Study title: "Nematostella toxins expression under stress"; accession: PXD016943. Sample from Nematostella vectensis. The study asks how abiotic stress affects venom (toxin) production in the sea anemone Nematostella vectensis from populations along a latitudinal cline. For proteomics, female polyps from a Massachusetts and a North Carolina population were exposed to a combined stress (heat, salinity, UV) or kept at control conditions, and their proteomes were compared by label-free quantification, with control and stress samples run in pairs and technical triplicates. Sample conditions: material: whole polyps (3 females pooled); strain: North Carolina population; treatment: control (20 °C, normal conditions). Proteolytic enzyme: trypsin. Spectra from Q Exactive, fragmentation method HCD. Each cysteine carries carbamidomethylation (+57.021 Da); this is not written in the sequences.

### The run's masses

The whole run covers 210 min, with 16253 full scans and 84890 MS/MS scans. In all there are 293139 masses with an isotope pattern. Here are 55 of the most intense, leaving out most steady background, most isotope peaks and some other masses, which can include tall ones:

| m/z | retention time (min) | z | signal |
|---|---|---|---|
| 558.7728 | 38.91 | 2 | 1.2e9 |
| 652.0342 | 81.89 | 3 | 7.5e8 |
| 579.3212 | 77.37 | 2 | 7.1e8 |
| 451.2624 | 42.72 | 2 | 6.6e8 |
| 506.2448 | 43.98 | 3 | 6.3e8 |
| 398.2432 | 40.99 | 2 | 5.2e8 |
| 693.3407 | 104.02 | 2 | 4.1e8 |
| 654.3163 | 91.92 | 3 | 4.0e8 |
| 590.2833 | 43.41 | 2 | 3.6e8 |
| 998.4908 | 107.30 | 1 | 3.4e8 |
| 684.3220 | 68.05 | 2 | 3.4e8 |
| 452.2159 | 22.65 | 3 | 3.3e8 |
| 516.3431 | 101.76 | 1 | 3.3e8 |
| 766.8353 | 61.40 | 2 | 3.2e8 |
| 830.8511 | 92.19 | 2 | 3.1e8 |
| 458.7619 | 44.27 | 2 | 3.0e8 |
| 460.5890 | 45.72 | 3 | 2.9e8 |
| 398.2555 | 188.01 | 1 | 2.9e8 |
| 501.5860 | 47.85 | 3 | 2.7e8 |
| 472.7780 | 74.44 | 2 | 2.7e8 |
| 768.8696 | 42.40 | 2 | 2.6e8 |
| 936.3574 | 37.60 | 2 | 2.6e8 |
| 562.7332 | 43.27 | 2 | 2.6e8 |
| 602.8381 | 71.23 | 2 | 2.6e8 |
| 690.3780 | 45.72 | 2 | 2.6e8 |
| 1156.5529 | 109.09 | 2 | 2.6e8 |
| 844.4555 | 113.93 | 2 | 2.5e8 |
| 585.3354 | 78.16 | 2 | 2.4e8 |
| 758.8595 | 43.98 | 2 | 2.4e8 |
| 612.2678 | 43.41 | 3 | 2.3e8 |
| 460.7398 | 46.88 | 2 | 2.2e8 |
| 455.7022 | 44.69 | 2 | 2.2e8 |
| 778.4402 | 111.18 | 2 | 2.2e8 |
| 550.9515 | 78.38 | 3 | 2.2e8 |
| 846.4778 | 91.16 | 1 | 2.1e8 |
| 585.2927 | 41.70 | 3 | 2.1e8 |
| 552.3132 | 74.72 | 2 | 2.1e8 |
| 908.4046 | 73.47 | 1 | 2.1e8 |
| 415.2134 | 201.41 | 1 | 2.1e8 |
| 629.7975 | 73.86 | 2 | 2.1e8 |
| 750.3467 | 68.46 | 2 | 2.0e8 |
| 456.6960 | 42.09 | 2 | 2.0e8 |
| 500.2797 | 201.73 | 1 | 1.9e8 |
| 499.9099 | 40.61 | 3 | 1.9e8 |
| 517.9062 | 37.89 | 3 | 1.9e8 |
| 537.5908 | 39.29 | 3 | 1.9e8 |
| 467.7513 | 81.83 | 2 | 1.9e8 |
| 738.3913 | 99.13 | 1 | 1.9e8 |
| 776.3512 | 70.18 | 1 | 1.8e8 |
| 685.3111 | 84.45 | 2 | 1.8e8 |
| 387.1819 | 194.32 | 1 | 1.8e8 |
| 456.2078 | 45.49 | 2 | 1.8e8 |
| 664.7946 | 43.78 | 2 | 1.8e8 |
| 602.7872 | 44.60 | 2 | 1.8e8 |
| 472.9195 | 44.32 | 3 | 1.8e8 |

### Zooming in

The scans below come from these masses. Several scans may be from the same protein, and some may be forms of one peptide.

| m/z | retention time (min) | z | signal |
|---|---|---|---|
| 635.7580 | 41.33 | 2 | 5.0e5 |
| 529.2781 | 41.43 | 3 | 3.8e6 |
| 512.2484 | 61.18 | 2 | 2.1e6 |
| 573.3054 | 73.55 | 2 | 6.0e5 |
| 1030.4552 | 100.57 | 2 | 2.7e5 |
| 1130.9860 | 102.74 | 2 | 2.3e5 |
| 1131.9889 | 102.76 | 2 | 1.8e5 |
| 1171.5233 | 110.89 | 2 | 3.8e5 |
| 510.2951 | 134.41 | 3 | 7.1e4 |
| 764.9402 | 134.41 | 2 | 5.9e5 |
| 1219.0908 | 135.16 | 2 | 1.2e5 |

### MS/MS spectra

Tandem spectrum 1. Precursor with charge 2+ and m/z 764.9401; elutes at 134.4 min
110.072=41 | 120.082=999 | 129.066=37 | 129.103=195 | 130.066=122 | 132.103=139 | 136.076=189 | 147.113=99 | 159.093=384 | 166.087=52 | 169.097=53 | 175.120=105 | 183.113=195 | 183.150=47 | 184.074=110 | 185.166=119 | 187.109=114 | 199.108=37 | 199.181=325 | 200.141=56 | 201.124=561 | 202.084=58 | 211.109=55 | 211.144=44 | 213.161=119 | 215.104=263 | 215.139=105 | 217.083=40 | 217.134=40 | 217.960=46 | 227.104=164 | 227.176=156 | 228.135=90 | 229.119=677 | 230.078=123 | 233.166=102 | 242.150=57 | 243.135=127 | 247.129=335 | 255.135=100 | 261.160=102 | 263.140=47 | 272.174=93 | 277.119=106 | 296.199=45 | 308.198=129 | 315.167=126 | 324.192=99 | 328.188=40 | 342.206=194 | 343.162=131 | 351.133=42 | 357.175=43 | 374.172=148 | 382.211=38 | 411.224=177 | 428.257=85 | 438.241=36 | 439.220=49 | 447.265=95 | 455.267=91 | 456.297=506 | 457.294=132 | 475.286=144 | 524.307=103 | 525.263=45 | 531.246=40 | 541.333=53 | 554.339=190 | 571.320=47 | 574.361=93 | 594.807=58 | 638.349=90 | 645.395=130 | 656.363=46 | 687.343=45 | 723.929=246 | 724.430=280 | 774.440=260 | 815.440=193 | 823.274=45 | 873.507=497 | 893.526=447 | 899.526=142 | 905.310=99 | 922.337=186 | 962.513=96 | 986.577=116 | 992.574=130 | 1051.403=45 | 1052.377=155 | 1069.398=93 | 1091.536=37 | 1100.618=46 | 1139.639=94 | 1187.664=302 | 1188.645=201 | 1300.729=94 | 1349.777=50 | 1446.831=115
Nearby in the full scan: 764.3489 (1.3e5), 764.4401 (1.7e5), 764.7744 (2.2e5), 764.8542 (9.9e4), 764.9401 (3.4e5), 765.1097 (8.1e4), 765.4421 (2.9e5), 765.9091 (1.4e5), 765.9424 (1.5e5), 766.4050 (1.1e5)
Marked peaks: {"147.113": "y1+ +K", "475.286": "y5+", "574.361": "y6+ +V", "645.395": "y7+ +A", "774.440": "y8+ +E", "873.507": "y9+ +V", "986.577": "y10+ +I", "1100.618": "y11+ +N", "1187.664": "y12+ +S", "1300.729": "y13+ +I", "229.119": "b2+ +EV", "342.206": "b3+ +I", "656.363": "b6+ +SNI", "129.103": "y1-H2O+", "200.141": "y2-H2O+", "428.257": "y9-H2O++", "211.109": "b2-H2O+", "324.192": "b3-H2O+", "411.224": "b4-H2O+", "525.263": "b5-H2O+", "638.349": "b6-H2O+", "201.124": "a2+", "242.150": "int. GLA", "315.167": "int. ISN"}
Matches:
#1 EVISNIVEAVSGLAK, 99%
From: Ribosomal L1 domain-containing protein 1 (NEMVEDRAFT_v1g83837, A7RJT6)

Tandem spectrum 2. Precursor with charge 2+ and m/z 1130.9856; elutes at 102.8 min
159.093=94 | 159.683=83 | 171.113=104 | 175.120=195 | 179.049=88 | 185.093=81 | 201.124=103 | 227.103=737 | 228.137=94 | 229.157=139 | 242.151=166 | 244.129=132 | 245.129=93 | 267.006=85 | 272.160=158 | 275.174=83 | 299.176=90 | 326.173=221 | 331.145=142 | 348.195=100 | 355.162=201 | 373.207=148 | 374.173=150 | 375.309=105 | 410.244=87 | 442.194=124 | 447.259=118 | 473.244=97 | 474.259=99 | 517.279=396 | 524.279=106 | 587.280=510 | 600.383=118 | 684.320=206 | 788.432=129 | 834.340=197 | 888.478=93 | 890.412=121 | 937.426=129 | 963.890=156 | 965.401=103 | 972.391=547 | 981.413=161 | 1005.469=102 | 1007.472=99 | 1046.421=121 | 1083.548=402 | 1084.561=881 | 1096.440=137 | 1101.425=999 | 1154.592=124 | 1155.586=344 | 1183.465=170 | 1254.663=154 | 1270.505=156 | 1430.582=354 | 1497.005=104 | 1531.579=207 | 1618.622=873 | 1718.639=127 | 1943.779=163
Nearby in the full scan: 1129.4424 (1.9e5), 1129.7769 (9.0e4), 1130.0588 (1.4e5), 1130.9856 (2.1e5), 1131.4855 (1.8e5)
Marked peaks: {"175.120": "y1+ +R", "587.280": "y5+", "834.340": "y7+ +SC", "981.413": "y8+ +F", "1096.440": "y9+ +D", "1183.465": "y10+ +S", "1270.505": "y11+ +S", "1531.579": "y13+ +TC", "1618.622": "y14+ +S", "1943.779": "y17+ +PEV", "972.391": "y17++", "171.113": "b2+ +GI", "326.173": "int. PEV", "374.173": "int. FPE", "473.244": "int. FPEV"}
Matches:
#1 GIFPEVSTCSSDFSCPEGER, 99%
From: Uncharacterized protein (NEMVEDRAFT_v1g240491, A7RT60)

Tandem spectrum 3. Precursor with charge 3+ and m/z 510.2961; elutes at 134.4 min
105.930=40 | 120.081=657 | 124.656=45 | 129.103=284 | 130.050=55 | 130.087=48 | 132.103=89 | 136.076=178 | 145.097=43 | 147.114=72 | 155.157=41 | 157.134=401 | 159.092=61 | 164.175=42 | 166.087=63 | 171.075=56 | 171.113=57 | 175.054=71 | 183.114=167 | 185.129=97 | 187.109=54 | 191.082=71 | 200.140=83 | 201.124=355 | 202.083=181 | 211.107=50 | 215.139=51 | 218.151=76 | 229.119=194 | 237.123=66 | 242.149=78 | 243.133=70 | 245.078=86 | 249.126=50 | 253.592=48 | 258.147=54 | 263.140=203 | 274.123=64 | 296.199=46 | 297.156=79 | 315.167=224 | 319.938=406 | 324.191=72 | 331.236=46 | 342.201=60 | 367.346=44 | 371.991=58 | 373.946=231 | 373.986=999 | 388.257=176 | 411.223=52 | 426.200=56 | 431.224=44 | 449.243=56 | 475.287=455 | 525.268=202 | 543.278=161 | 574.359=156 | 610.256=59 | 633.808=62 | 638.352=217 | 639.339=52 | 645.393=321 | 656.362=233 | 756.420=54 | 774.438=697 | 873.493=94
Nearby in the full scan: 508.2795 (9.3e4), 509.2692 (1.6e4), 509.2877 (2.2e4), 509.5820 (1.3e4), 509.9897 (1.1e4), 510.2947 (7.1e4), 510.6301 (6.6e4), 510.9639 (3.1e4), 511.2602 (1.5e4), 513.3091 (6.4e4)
The same neutral mass as scan 1, at another charge and at about the same time. Recurring here: scan 1's b3+, b6+, y1+, y5+, y6+, y7+, y8+ and y9+.
Marked peaks: {"147.114": "y1+ +K", "218.151": "y2+ +A", "331.236": "y3+ +L", "388.257": "y4+ +G", "475.287": "y5+ +S", "574.359": "y6+ +V", "645.393": "y7+ +A", "774.438": "y8+ +E", "873.493": "y9+ +V", "229.119": "b2+ +EV", "342.201": "b3+ +I", "543.278": "b5+ +SN", "656.362": "b6+ +I", "129.103": "y1-H2O+", "130.087": "y1-NH3+", "200.140": "y2-H2O+", "756.420": "y8-H2O+", "211.107": "b2-H2O+", "324.191": "b3-H2O+", "411.223": "b4-H2O+", "525.268": "b5-H2O+", "638.352": "b6-H2O+", "639.339": "b6-NH3+", "201.124": "a2+", "242.149": "int. GLA", "258.147": "int. AVS", "297.156": "int. ISN-H2O", "315.167": "int. ISN"}
Matches:
#1 EVISNIVEAVSGLAK, 99%
From: Ribosomal L1 domain-containing protein 1 (NEMVEDRAFT_v1g83837, A7RJT6)

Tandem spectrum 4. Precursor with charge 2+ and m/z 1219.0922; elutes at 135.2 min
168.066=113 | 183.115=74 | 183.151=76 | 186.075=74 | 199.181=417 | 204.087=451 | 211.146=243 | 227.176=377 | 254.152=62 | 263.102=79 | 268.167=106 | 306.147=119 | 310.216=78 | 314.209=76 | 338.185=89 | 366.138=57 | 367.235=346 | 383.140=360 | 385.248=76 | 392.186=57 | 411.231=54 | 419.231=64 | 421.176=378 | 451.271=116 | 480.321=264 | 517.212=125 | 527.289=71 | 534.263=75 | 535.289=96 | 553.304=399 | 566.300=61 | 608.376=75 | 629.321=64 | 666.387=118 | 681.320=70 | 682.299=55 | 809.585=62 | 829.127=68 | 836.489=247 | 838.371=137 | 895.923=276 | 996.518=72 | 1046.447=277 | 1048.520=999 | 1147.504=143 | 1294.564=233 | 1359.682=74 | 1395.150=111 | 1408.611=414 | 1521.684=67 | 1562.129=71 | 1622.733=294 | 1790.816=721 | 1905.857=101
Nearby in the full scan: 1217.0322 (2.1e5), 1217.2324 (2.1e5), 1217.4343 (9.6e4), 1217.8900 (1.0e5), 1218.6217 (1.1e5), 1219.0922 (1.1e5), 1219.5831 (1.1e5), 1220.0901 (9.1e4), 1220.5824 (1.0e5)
Marked peaks: {"338.185": "y2+ +YR", "451.271": "y3+ +I", "566.300": "y4+ +D", "681.320": "y5+ +D", "1046.447": "y8+ +SYD", "1147.504": "y9+ +T", "1294.564": "y10+ +F", "1408.611": "y11+ +N", "1521.684": "y12+ +L", "1622.733": "y13+ +T", "1790.816": "y15+ +PA", "895.923": "y15++", "1905.857": "y16+ +D", "227.176": "b2+ +II", "314.209": "b3+ +S", "385.248": "b4+ +A", "838.371": "y14-H2O++", "367.235": "b4-H2O+", "629.321": "b6-H2O+", "199.181": "a2+", "263.102": "int. FD", "306.147": "int. SAF", "392.186": "int. DIY", "419.231": "int. ISAF", "421.176": "int. SAFD"}
Matches:
#1 IISAFDPATLNFTSYDDDIYR, 99%
From: Polysaccharide biosynthesis domain-containing protein (NEMVEDRAFT_v1g36078, A7RIJ4)

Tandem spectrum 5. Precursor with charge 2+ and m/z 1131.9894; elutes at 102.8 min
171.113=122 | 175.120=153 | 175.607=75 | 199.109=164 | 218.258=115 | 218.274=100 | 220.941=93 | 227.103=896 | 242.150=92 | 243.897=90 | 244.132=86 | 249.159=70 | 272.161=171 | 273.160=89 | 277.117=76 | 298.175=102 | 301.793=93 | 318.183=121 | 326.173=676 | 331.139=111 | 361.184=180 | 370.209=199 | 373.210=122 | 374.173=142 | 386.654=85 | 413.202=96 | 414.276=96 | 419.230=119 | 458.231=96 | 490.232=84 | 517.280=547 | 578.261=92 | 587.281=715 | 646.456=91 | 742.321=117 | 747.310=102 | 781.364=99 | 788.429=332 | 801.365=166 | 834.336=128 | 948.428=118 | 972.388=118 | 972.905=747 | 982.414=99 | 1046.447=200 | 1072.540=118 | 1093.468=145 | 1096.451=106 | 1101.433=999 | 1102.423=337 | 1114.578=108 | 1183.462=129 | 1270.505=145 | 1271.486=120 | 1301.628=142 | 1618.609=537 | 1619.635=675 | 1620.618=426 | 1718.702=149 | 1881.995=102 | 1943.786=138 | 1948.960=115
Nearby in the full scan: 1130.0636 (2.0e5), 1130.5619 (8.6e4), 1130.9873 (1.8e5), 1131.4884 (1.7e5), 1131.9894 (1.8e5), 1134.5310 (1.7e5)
Marked peaks: {"175.120": "y1+ +R", "361.184": "y3+ +GE", "490.232": "y4+ +E", "587.281": "y5+ +P", "747.310": "y6+ +C", "834.336": "y7+ +S", "1096.451": "y9+ +DF", "1183.462": "y10+ +S", "1270.505": "y11+ +S", "1618.609": "y14+ +STC", "1943.786": "y17+ +PEV", "972.388": "y17++", "171.113": "b2+ +GI", "318.183": "b3+ +F", "1093.468": "y19-H2O++", "326.173": "int. PEV", "374.173": "int. FPE", "413.202": "int. PEVS"}
Matches:
#1 GIFPEVSTCSSDFSCPEGER picked at isotope +2, 99%
From: Uncharacterized protein (NEMVEDRAFT_v1g240491, A7RT60)

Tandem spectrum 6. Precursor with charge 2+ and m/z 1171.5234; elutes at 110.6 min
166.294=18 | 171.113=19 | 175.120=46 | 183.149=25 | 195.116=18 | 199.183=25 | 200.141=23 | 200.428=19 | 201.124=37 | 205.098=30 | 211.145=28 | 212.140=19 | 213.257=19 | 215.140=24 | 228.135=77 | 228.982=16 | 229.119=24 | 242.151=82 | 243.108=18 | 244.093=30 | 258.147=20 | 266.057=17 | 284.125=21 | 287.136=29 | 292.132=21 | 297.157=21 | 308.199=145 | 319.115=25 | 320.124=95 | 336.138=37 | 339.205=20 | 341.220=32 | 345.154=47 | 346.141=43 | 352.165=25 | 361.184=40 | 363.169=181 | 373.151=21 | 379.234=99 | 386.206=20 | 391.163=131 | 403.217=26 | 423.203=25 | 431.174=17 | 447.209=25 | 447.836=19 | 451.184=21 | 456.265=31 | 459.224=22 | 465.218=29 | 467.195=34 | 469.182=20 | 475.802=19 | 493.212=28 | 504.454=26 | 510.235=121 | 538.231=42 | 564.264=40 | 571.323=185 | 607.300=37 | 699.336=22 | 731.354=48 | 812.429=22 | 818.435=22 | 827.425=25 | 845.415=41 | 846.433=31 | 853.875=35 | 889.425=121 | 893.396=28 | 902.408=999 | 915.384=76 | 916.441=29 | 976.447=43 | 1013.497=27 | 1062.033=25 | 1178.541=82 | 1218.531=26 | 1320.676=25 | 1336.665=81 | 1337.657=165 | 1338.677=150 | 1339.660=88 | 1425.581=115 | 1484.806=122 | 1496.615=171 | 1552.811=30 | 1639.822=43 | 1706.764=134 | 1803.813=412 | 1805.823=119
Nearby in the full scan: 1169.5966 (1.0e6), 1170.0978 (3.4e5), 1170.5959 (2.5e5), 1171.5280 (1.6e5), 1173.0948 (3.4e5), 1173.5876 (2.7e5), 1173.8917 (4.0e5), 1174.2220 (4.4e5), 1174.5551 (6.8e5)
Marked peaks: {"175.120": "y1+ +R", "361.184": "y3+ +GE", "571.323": "y5+ +PL", "731.354": "y6+ +C", "889.425": "y8+ +SA", "1425.581": "y13+", "1496.615": "y14+ +A", "1706.764": "y16+ +PI", "853.875": "y16++", "1803.813": "y17+ +P", "902.408": "y17++", "244.093": "b3+ +ADG", "391.163": "b4+ +F", "538.231": "b5+ +F", "845.415": "b8+ +PPI", "287.136": "y2-NH3+", "456.265": "y4-H2O+", "893.396": "y17-H2O++", "373.151": "b4-H2O+", "363.169": "a4+", "510.235": "a5+", "171.113": "int. LG", "183.149": "int. PI-CO", "195.116": "int. PP", "205.098": "int. GF", "211.145": "int. PI", "308.199": "int. PPI", "320.124": "int. DGF", "352.165": "int. GFF", "379.234": "int. PPIA", "467.195": "int. DGFF"}
Matches:
#1 ADGFFPPIASCSSDSACPLGER picked at isotope +1, 99%
From: Uncharacterized protein (NEMVEDRAFT_v1g240491, A7RT60)

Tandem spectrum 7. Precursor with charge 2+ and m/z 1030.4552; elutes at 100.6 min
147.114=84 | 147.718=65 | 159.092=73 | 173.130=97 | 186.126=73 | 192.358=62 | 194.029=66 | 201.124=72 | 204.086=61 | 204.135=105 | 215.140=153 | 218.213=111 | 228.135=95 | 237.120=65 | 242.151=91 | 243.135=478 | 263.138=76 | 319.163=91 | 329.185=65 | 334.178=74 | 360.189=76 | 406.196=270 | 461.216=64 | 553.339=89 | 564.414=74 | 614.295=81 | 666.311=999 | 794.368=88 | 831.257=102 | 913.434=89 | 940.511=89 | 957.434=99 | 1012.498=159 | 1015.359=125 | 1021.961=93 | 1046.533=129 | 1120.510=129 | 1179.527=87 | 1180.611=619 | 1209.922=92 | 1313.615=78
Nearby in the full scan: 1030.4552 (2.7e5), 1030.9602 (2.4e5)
Marked peaks: {"147.114": "y1+ +K", "204.135": "y2+ +G", "319.163": "y3+ +D", "666.311": "y6+ +PYS", "794.368": "y7+ +Q", "957.434": "y8+ +Y", "1120.510": "y9+ +Y", "243.135": "b2+ +LE", "406.196": "b3+ +Y", "186.126": "y2-H2O+", "215.140": "a2+"}
Matches:
#1 LEYSFNDAYYQPYSDGK, 99%
From: a variant or close relative of Uncharacterized protein (NEMVEDRAFT_v1g247592, A7SV43)

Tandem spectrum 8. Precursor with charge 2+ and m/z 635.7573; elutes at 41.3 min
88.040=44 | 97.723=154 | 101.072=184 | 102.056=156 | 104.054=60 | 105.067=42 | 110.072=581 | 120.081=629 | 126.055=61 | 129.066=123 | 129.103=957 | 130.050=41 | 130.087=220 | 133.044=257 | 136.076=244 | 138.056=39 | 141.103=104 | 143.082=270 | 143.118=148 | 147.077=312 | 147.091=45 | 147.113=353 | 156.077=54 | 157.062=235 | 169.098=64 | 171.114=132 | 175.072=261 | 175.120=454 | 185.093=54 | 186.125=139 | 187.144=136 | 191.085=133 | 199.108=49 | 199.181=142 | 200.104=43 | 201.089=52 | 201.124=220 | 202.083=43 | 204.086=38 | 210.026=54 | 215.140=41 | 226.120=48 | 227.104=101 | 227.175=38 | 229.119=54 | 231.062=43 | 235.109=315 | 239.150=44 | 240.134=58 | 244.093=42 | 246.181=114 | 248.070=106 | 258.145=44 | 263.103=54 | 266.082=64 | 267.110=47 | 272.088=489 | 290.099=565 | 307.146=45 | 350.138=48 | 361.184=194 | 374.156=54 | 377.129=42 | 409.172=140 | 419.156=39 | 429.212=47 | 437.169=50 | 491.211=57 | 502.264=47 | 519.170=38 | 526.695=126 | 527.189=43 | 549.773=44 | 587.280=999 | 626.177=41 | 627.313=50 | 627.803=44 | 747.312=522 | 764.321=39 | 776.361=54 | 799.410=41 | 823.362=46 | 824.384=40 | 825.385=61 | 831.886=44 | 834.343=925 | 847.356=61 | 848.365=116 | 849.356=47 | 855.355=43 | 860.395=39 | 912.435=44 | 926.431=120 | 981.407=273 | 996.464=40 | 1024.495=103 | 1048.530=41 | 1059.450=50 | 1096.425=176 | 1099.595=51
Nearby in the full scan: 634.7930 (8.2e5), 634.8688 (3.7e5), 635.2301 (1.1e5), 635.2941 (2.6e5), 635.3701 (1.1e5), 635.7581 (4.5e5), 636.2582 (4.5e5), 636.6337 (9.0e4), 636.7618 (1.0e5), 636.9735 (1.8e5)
Compared with scan 2, this peptide measures about 990.46 Da lighter. The peaks in common include scan 2's y1+, y5+, y7+ and y8+.
Marked peaks: {"175.120": "y1+ +R", "361.184": "y3+ +GE", "587.280": "y5+ +PE", "747.312": "y6+ +C", "374.156": "y6++", "834.343": "y7+ +S", "981.407": "y8+ +F", "491.211": "y8++", "175.072": "b2+ +SS", "290.099": "b3+ +D", "437.169": "b4+ +F", "157.062": "b2-H2O+", "272.088": "b3-H2O+", "419.156": "b4-H2O+", "147.077": "a2+", "409.172": "a4+", "199.108": "int. PE-CO", "227.104": "int. PE", "235.109": "int. FS", "248.070": "int. SC", "263.103": "int. DF", "350.138": "int. SDF", "88.040": "immonium D", "102.056": "immonium E", "120.081": "immonium F", "133.044": "immonium C(cam)"}
Matches:
#1 SSDFSCPEGER, 99%
From: Uncharacterized protein (NEMVEDRAFT_v1g240491, A7RT60)

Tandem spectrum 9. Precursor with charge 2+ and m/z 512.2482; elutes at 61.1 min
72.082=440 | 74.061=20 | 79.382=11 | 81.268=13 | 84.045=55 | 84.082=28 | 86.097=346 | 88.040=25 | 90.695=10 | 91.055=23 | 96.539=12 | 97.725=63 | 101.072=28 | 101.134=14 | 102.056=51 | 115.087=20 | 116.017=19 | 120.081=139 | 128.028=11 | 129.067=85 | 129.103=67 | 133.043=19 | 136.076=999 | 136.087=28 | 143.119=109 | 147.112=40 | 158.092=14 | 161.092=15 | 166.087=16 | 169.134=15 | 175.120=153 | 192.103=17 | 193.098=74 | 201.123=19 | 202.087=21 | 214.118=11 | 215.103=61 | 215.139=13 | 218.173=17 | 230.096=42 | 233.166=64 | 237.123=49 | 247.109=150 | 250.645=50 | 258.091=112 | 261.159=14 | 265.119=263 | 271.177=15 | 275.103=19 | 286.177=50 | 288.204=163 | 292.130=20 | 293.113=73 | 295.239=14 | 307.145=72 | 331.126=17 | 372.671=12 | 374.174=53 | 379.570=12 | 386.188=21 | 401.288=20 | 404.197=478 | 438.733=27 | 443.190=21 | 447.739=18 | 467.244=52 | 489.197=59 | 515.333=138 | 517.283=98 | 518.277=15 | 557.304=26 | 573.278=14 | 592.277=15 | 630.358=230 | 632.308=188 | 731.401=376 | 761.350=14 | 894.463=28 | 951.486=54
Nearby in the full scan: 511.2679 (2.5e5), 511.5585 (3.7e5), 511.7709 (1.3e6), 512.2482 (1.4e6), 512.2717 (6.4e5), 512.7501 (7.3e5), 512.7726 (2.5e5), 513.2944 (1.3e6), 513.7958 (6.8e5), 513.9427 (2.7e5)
Marked peaks: {"147.112": "y1+ +K", "307.145": "y2+ +C", "404.197": "y3+ +P", "517.283": "y4+ +L", "632.308": "y5+ +D", "293.113": "b2+ +EY", "129.103": "y1-H2O+", "386.188": "y3-H2O+", "275.103": "b2-H2O+", "374.174": "b3-H2O+", "489.197": "b4-H2O+", "102.056": "a1+", "265.119": "a2+", "215.103": "int. VD", "230.096": "int. PC-CO", "258.091": "int. PC", "72.082": "immonium V", "84.045": "immonium E-H2O", "84.082": "immonium K-NH3", "86.097": "immonium L/I", "88.040": "immonium D", "133.043": "immonium C(cam)", "136.076": "immonium Y"}
Matches:
#1 EYVDLPCK, 99%
From: Uncharacterized protein (NEMVEDRAFT_v1g247592, A7SV43)

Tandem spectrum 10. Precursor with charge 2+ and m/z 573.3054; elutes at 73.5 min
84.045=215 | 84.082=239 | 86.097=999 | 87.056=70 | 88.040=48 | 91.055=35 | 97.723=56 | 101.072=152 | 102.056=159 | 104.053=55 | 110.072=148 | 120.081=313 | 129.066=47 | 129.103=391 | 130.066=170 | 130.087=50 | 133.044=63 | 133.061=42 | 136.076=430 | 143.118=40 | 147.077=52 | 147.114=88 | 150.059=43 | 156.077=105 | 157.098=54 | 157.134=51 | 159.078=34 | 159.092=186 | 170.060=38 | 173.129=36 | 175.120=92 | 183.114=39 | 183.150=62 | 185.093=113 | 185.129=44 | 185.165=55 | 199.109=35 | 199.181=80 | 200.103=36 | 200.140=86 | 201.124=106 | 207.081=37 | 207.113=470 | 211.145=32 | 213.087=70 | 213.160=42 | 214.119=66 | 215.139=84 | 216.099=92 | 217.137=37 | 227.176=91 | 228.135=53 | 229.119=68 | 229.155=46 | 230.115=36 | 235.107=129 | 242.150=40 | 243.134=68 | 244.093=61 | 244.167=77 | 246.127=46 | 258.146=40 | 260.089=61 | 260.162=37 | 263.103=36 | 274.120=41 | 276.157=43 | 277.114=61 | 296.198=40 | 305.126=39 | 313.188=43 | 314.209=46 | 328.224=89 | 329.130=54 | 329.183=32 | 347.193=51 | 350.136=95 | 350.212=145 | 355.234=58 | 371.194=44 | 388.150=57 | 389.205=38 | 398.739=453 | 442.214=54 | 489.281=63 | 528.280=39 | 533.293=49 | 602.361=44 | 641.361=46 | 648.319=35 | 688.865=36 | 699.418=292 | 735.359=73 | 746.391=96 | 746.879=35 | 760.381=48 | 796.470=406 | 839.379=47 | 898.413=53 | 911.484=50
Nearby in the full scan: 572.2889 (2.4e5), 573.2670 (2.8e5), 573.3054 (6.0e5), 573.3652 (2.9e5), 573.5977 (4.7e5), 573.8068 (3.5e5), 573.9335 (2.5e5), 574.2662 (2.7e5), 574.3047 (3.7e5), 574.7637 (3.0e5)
Marked peaks: {"175.120": "y1+ +R", "489.281": "y4+ +TNV", "602.361": "y5+ +I", "699.418": "y6+ +P", "350.212": "y6++", "796.470": "y7+ +P", "398.739": "y7++", "235.107": "b2+ +SF", "350.136": "b3+ +D", "207.113": "a2+", "329.183": "int. ITN", "86.097": "immonium L/I", "87.056": "immonium N", "88.040": "immonium D", "120.081": "immonium F"}
Matches:
#1 SFDPPITNVR, 99%
From: Uncharacterized protein (NEMVEDRAFT_v1g247592, A7SV43)

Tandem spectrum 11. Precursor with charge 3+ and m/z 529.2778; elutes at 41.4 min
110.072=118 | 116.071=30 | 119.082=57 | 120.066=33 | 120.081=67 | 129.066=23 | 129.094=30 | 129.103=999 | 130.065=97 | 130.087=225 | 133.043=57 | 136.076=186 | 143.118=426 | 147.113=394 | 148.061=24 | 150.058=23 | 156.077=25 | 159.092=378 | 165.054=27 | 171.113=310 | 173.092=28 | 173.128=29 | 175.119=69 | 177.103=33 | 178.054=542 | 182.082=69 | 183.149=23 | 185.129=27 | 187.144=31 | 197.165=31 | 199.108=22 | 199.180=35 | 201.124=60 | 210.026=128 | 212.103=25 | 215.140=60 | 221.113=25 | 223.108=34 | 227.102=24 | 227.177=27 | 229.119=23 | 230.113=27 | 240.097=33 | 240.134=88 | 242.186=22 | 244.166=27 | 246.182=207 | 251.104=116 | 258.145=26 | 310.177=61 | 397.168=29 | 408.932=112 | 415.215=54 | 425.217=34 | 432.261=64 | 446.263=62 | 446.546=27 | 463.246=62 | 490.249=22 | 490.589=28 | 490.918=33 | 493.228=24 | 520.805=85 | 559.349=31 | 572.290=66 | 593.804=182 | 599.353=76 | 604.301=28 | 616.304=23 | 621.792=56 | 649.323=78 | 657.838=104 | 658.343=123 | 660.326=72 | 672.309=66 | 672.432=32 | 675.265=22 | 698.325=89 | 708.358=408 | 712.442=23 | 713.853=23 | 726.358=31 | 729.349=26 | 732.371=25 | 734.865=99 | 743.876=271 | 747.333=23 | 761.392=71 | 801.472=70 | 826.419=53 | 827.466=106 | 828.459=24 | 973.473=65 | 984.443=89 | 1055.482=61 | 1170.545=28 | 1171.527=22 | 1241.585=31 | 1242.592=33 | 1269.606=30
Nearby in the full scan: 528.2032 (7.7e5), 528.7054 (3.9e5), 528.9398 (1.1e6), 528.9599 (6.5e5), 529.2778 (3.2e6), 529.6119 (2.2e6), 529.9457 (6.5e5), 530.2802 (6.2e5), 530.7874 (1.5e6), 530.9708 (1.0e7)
Marked peaks: {"147.113": "y1+ +K", "246.182": "y2+ +V", "432.261": "y3+ +W", "761.392": "y6+ +SNQ", "973.473": "y8+ +PD", "593.804": "y10++ +GR", "657.838": "y11++ +Q", "708.358": "y12++ +T", "743.876": "y13++ +A", "171.113": "b2+ +VA", "129.103": "y1-H2O+", "130.087": "y1-NH3+", "649.323": "y11-NH3++", "734.865": "y13-H2O++", "143.118": "a2+", "244.166": "a3+", "159.092": "immonium W", "658.343": "y11++ M+1"}
Matches:
#1 VATQGRPDSNQWVK, 99%
From: Uncharacterized protein (NEMVEDRAFT_v1g247592, A7SV43)

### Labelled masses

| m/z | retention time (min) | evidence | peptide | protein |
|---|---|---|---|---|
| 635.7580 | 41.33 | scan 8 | SSDFSCPEGER | Uncharacterized protein (A7RT60) |
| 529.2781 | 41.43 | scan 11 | VATQGRPDSNQWVK | Uncharacterized protein (A7SV43) |
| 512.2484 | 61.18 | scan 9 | EYVDLPCK | Uncharacterized protein (A7SV43) |
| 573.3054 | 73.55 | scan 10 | SFDPPITNVR | Uncharacterized protein (A7SV43) |
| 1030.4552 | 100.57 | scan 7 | LEYSFNDAYYQPYSDGK | a variant or close relative of Uncharacterized protein (A7SV43) |
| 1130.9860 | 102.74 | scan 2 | GIFPEVSTCSSDFSCPEGER | Uncharacterized protein (A7RT60) |
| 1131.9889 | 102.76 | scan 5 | GIFPEVSTCSSDFSCPEGER picked at isotope +2 | Uncharacterized protein (A7RT60) |
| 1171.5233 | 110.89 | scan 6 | ADGFFPPIASCSSDSACPLGER picked at isotope +1 | Uncharacterized protein (A7RT60) |
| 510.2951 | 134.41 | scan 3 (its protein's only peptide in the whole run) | EVISNIVEAVSGLAK | Ribosomal L1 domain-containing protein 1 (A7RJT6) (rests on one peptide) |
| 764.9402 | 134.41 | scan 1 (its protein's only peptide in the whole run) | EVISNIVEAVSGLAK | Ribosomal L1 domain-containing protein 1 (A7RJT6) (rests on one peptide) |
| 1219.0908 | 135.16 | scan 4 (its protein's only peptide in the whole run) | IISAFDPATLNFTSYDDDIYR | Polysaccharide biosynthesis domain-containing protein (A7RIJ4) (rests on one peptide) |

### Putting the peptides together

- Scans 2, 5, 6 and 8: 3 peptides of Uncharacterized protein (NEMVEDRAFT_v1g240491, A7RT60). These scans cover residues 74-84, 100-119 and 242-263 of its 274 residues.
- Scans 7, 9, 10 and 11: 4 peptides of Uncharacterized protein (NEMVEDRAFT_v1g247592, A7SV43) or of its close relatives.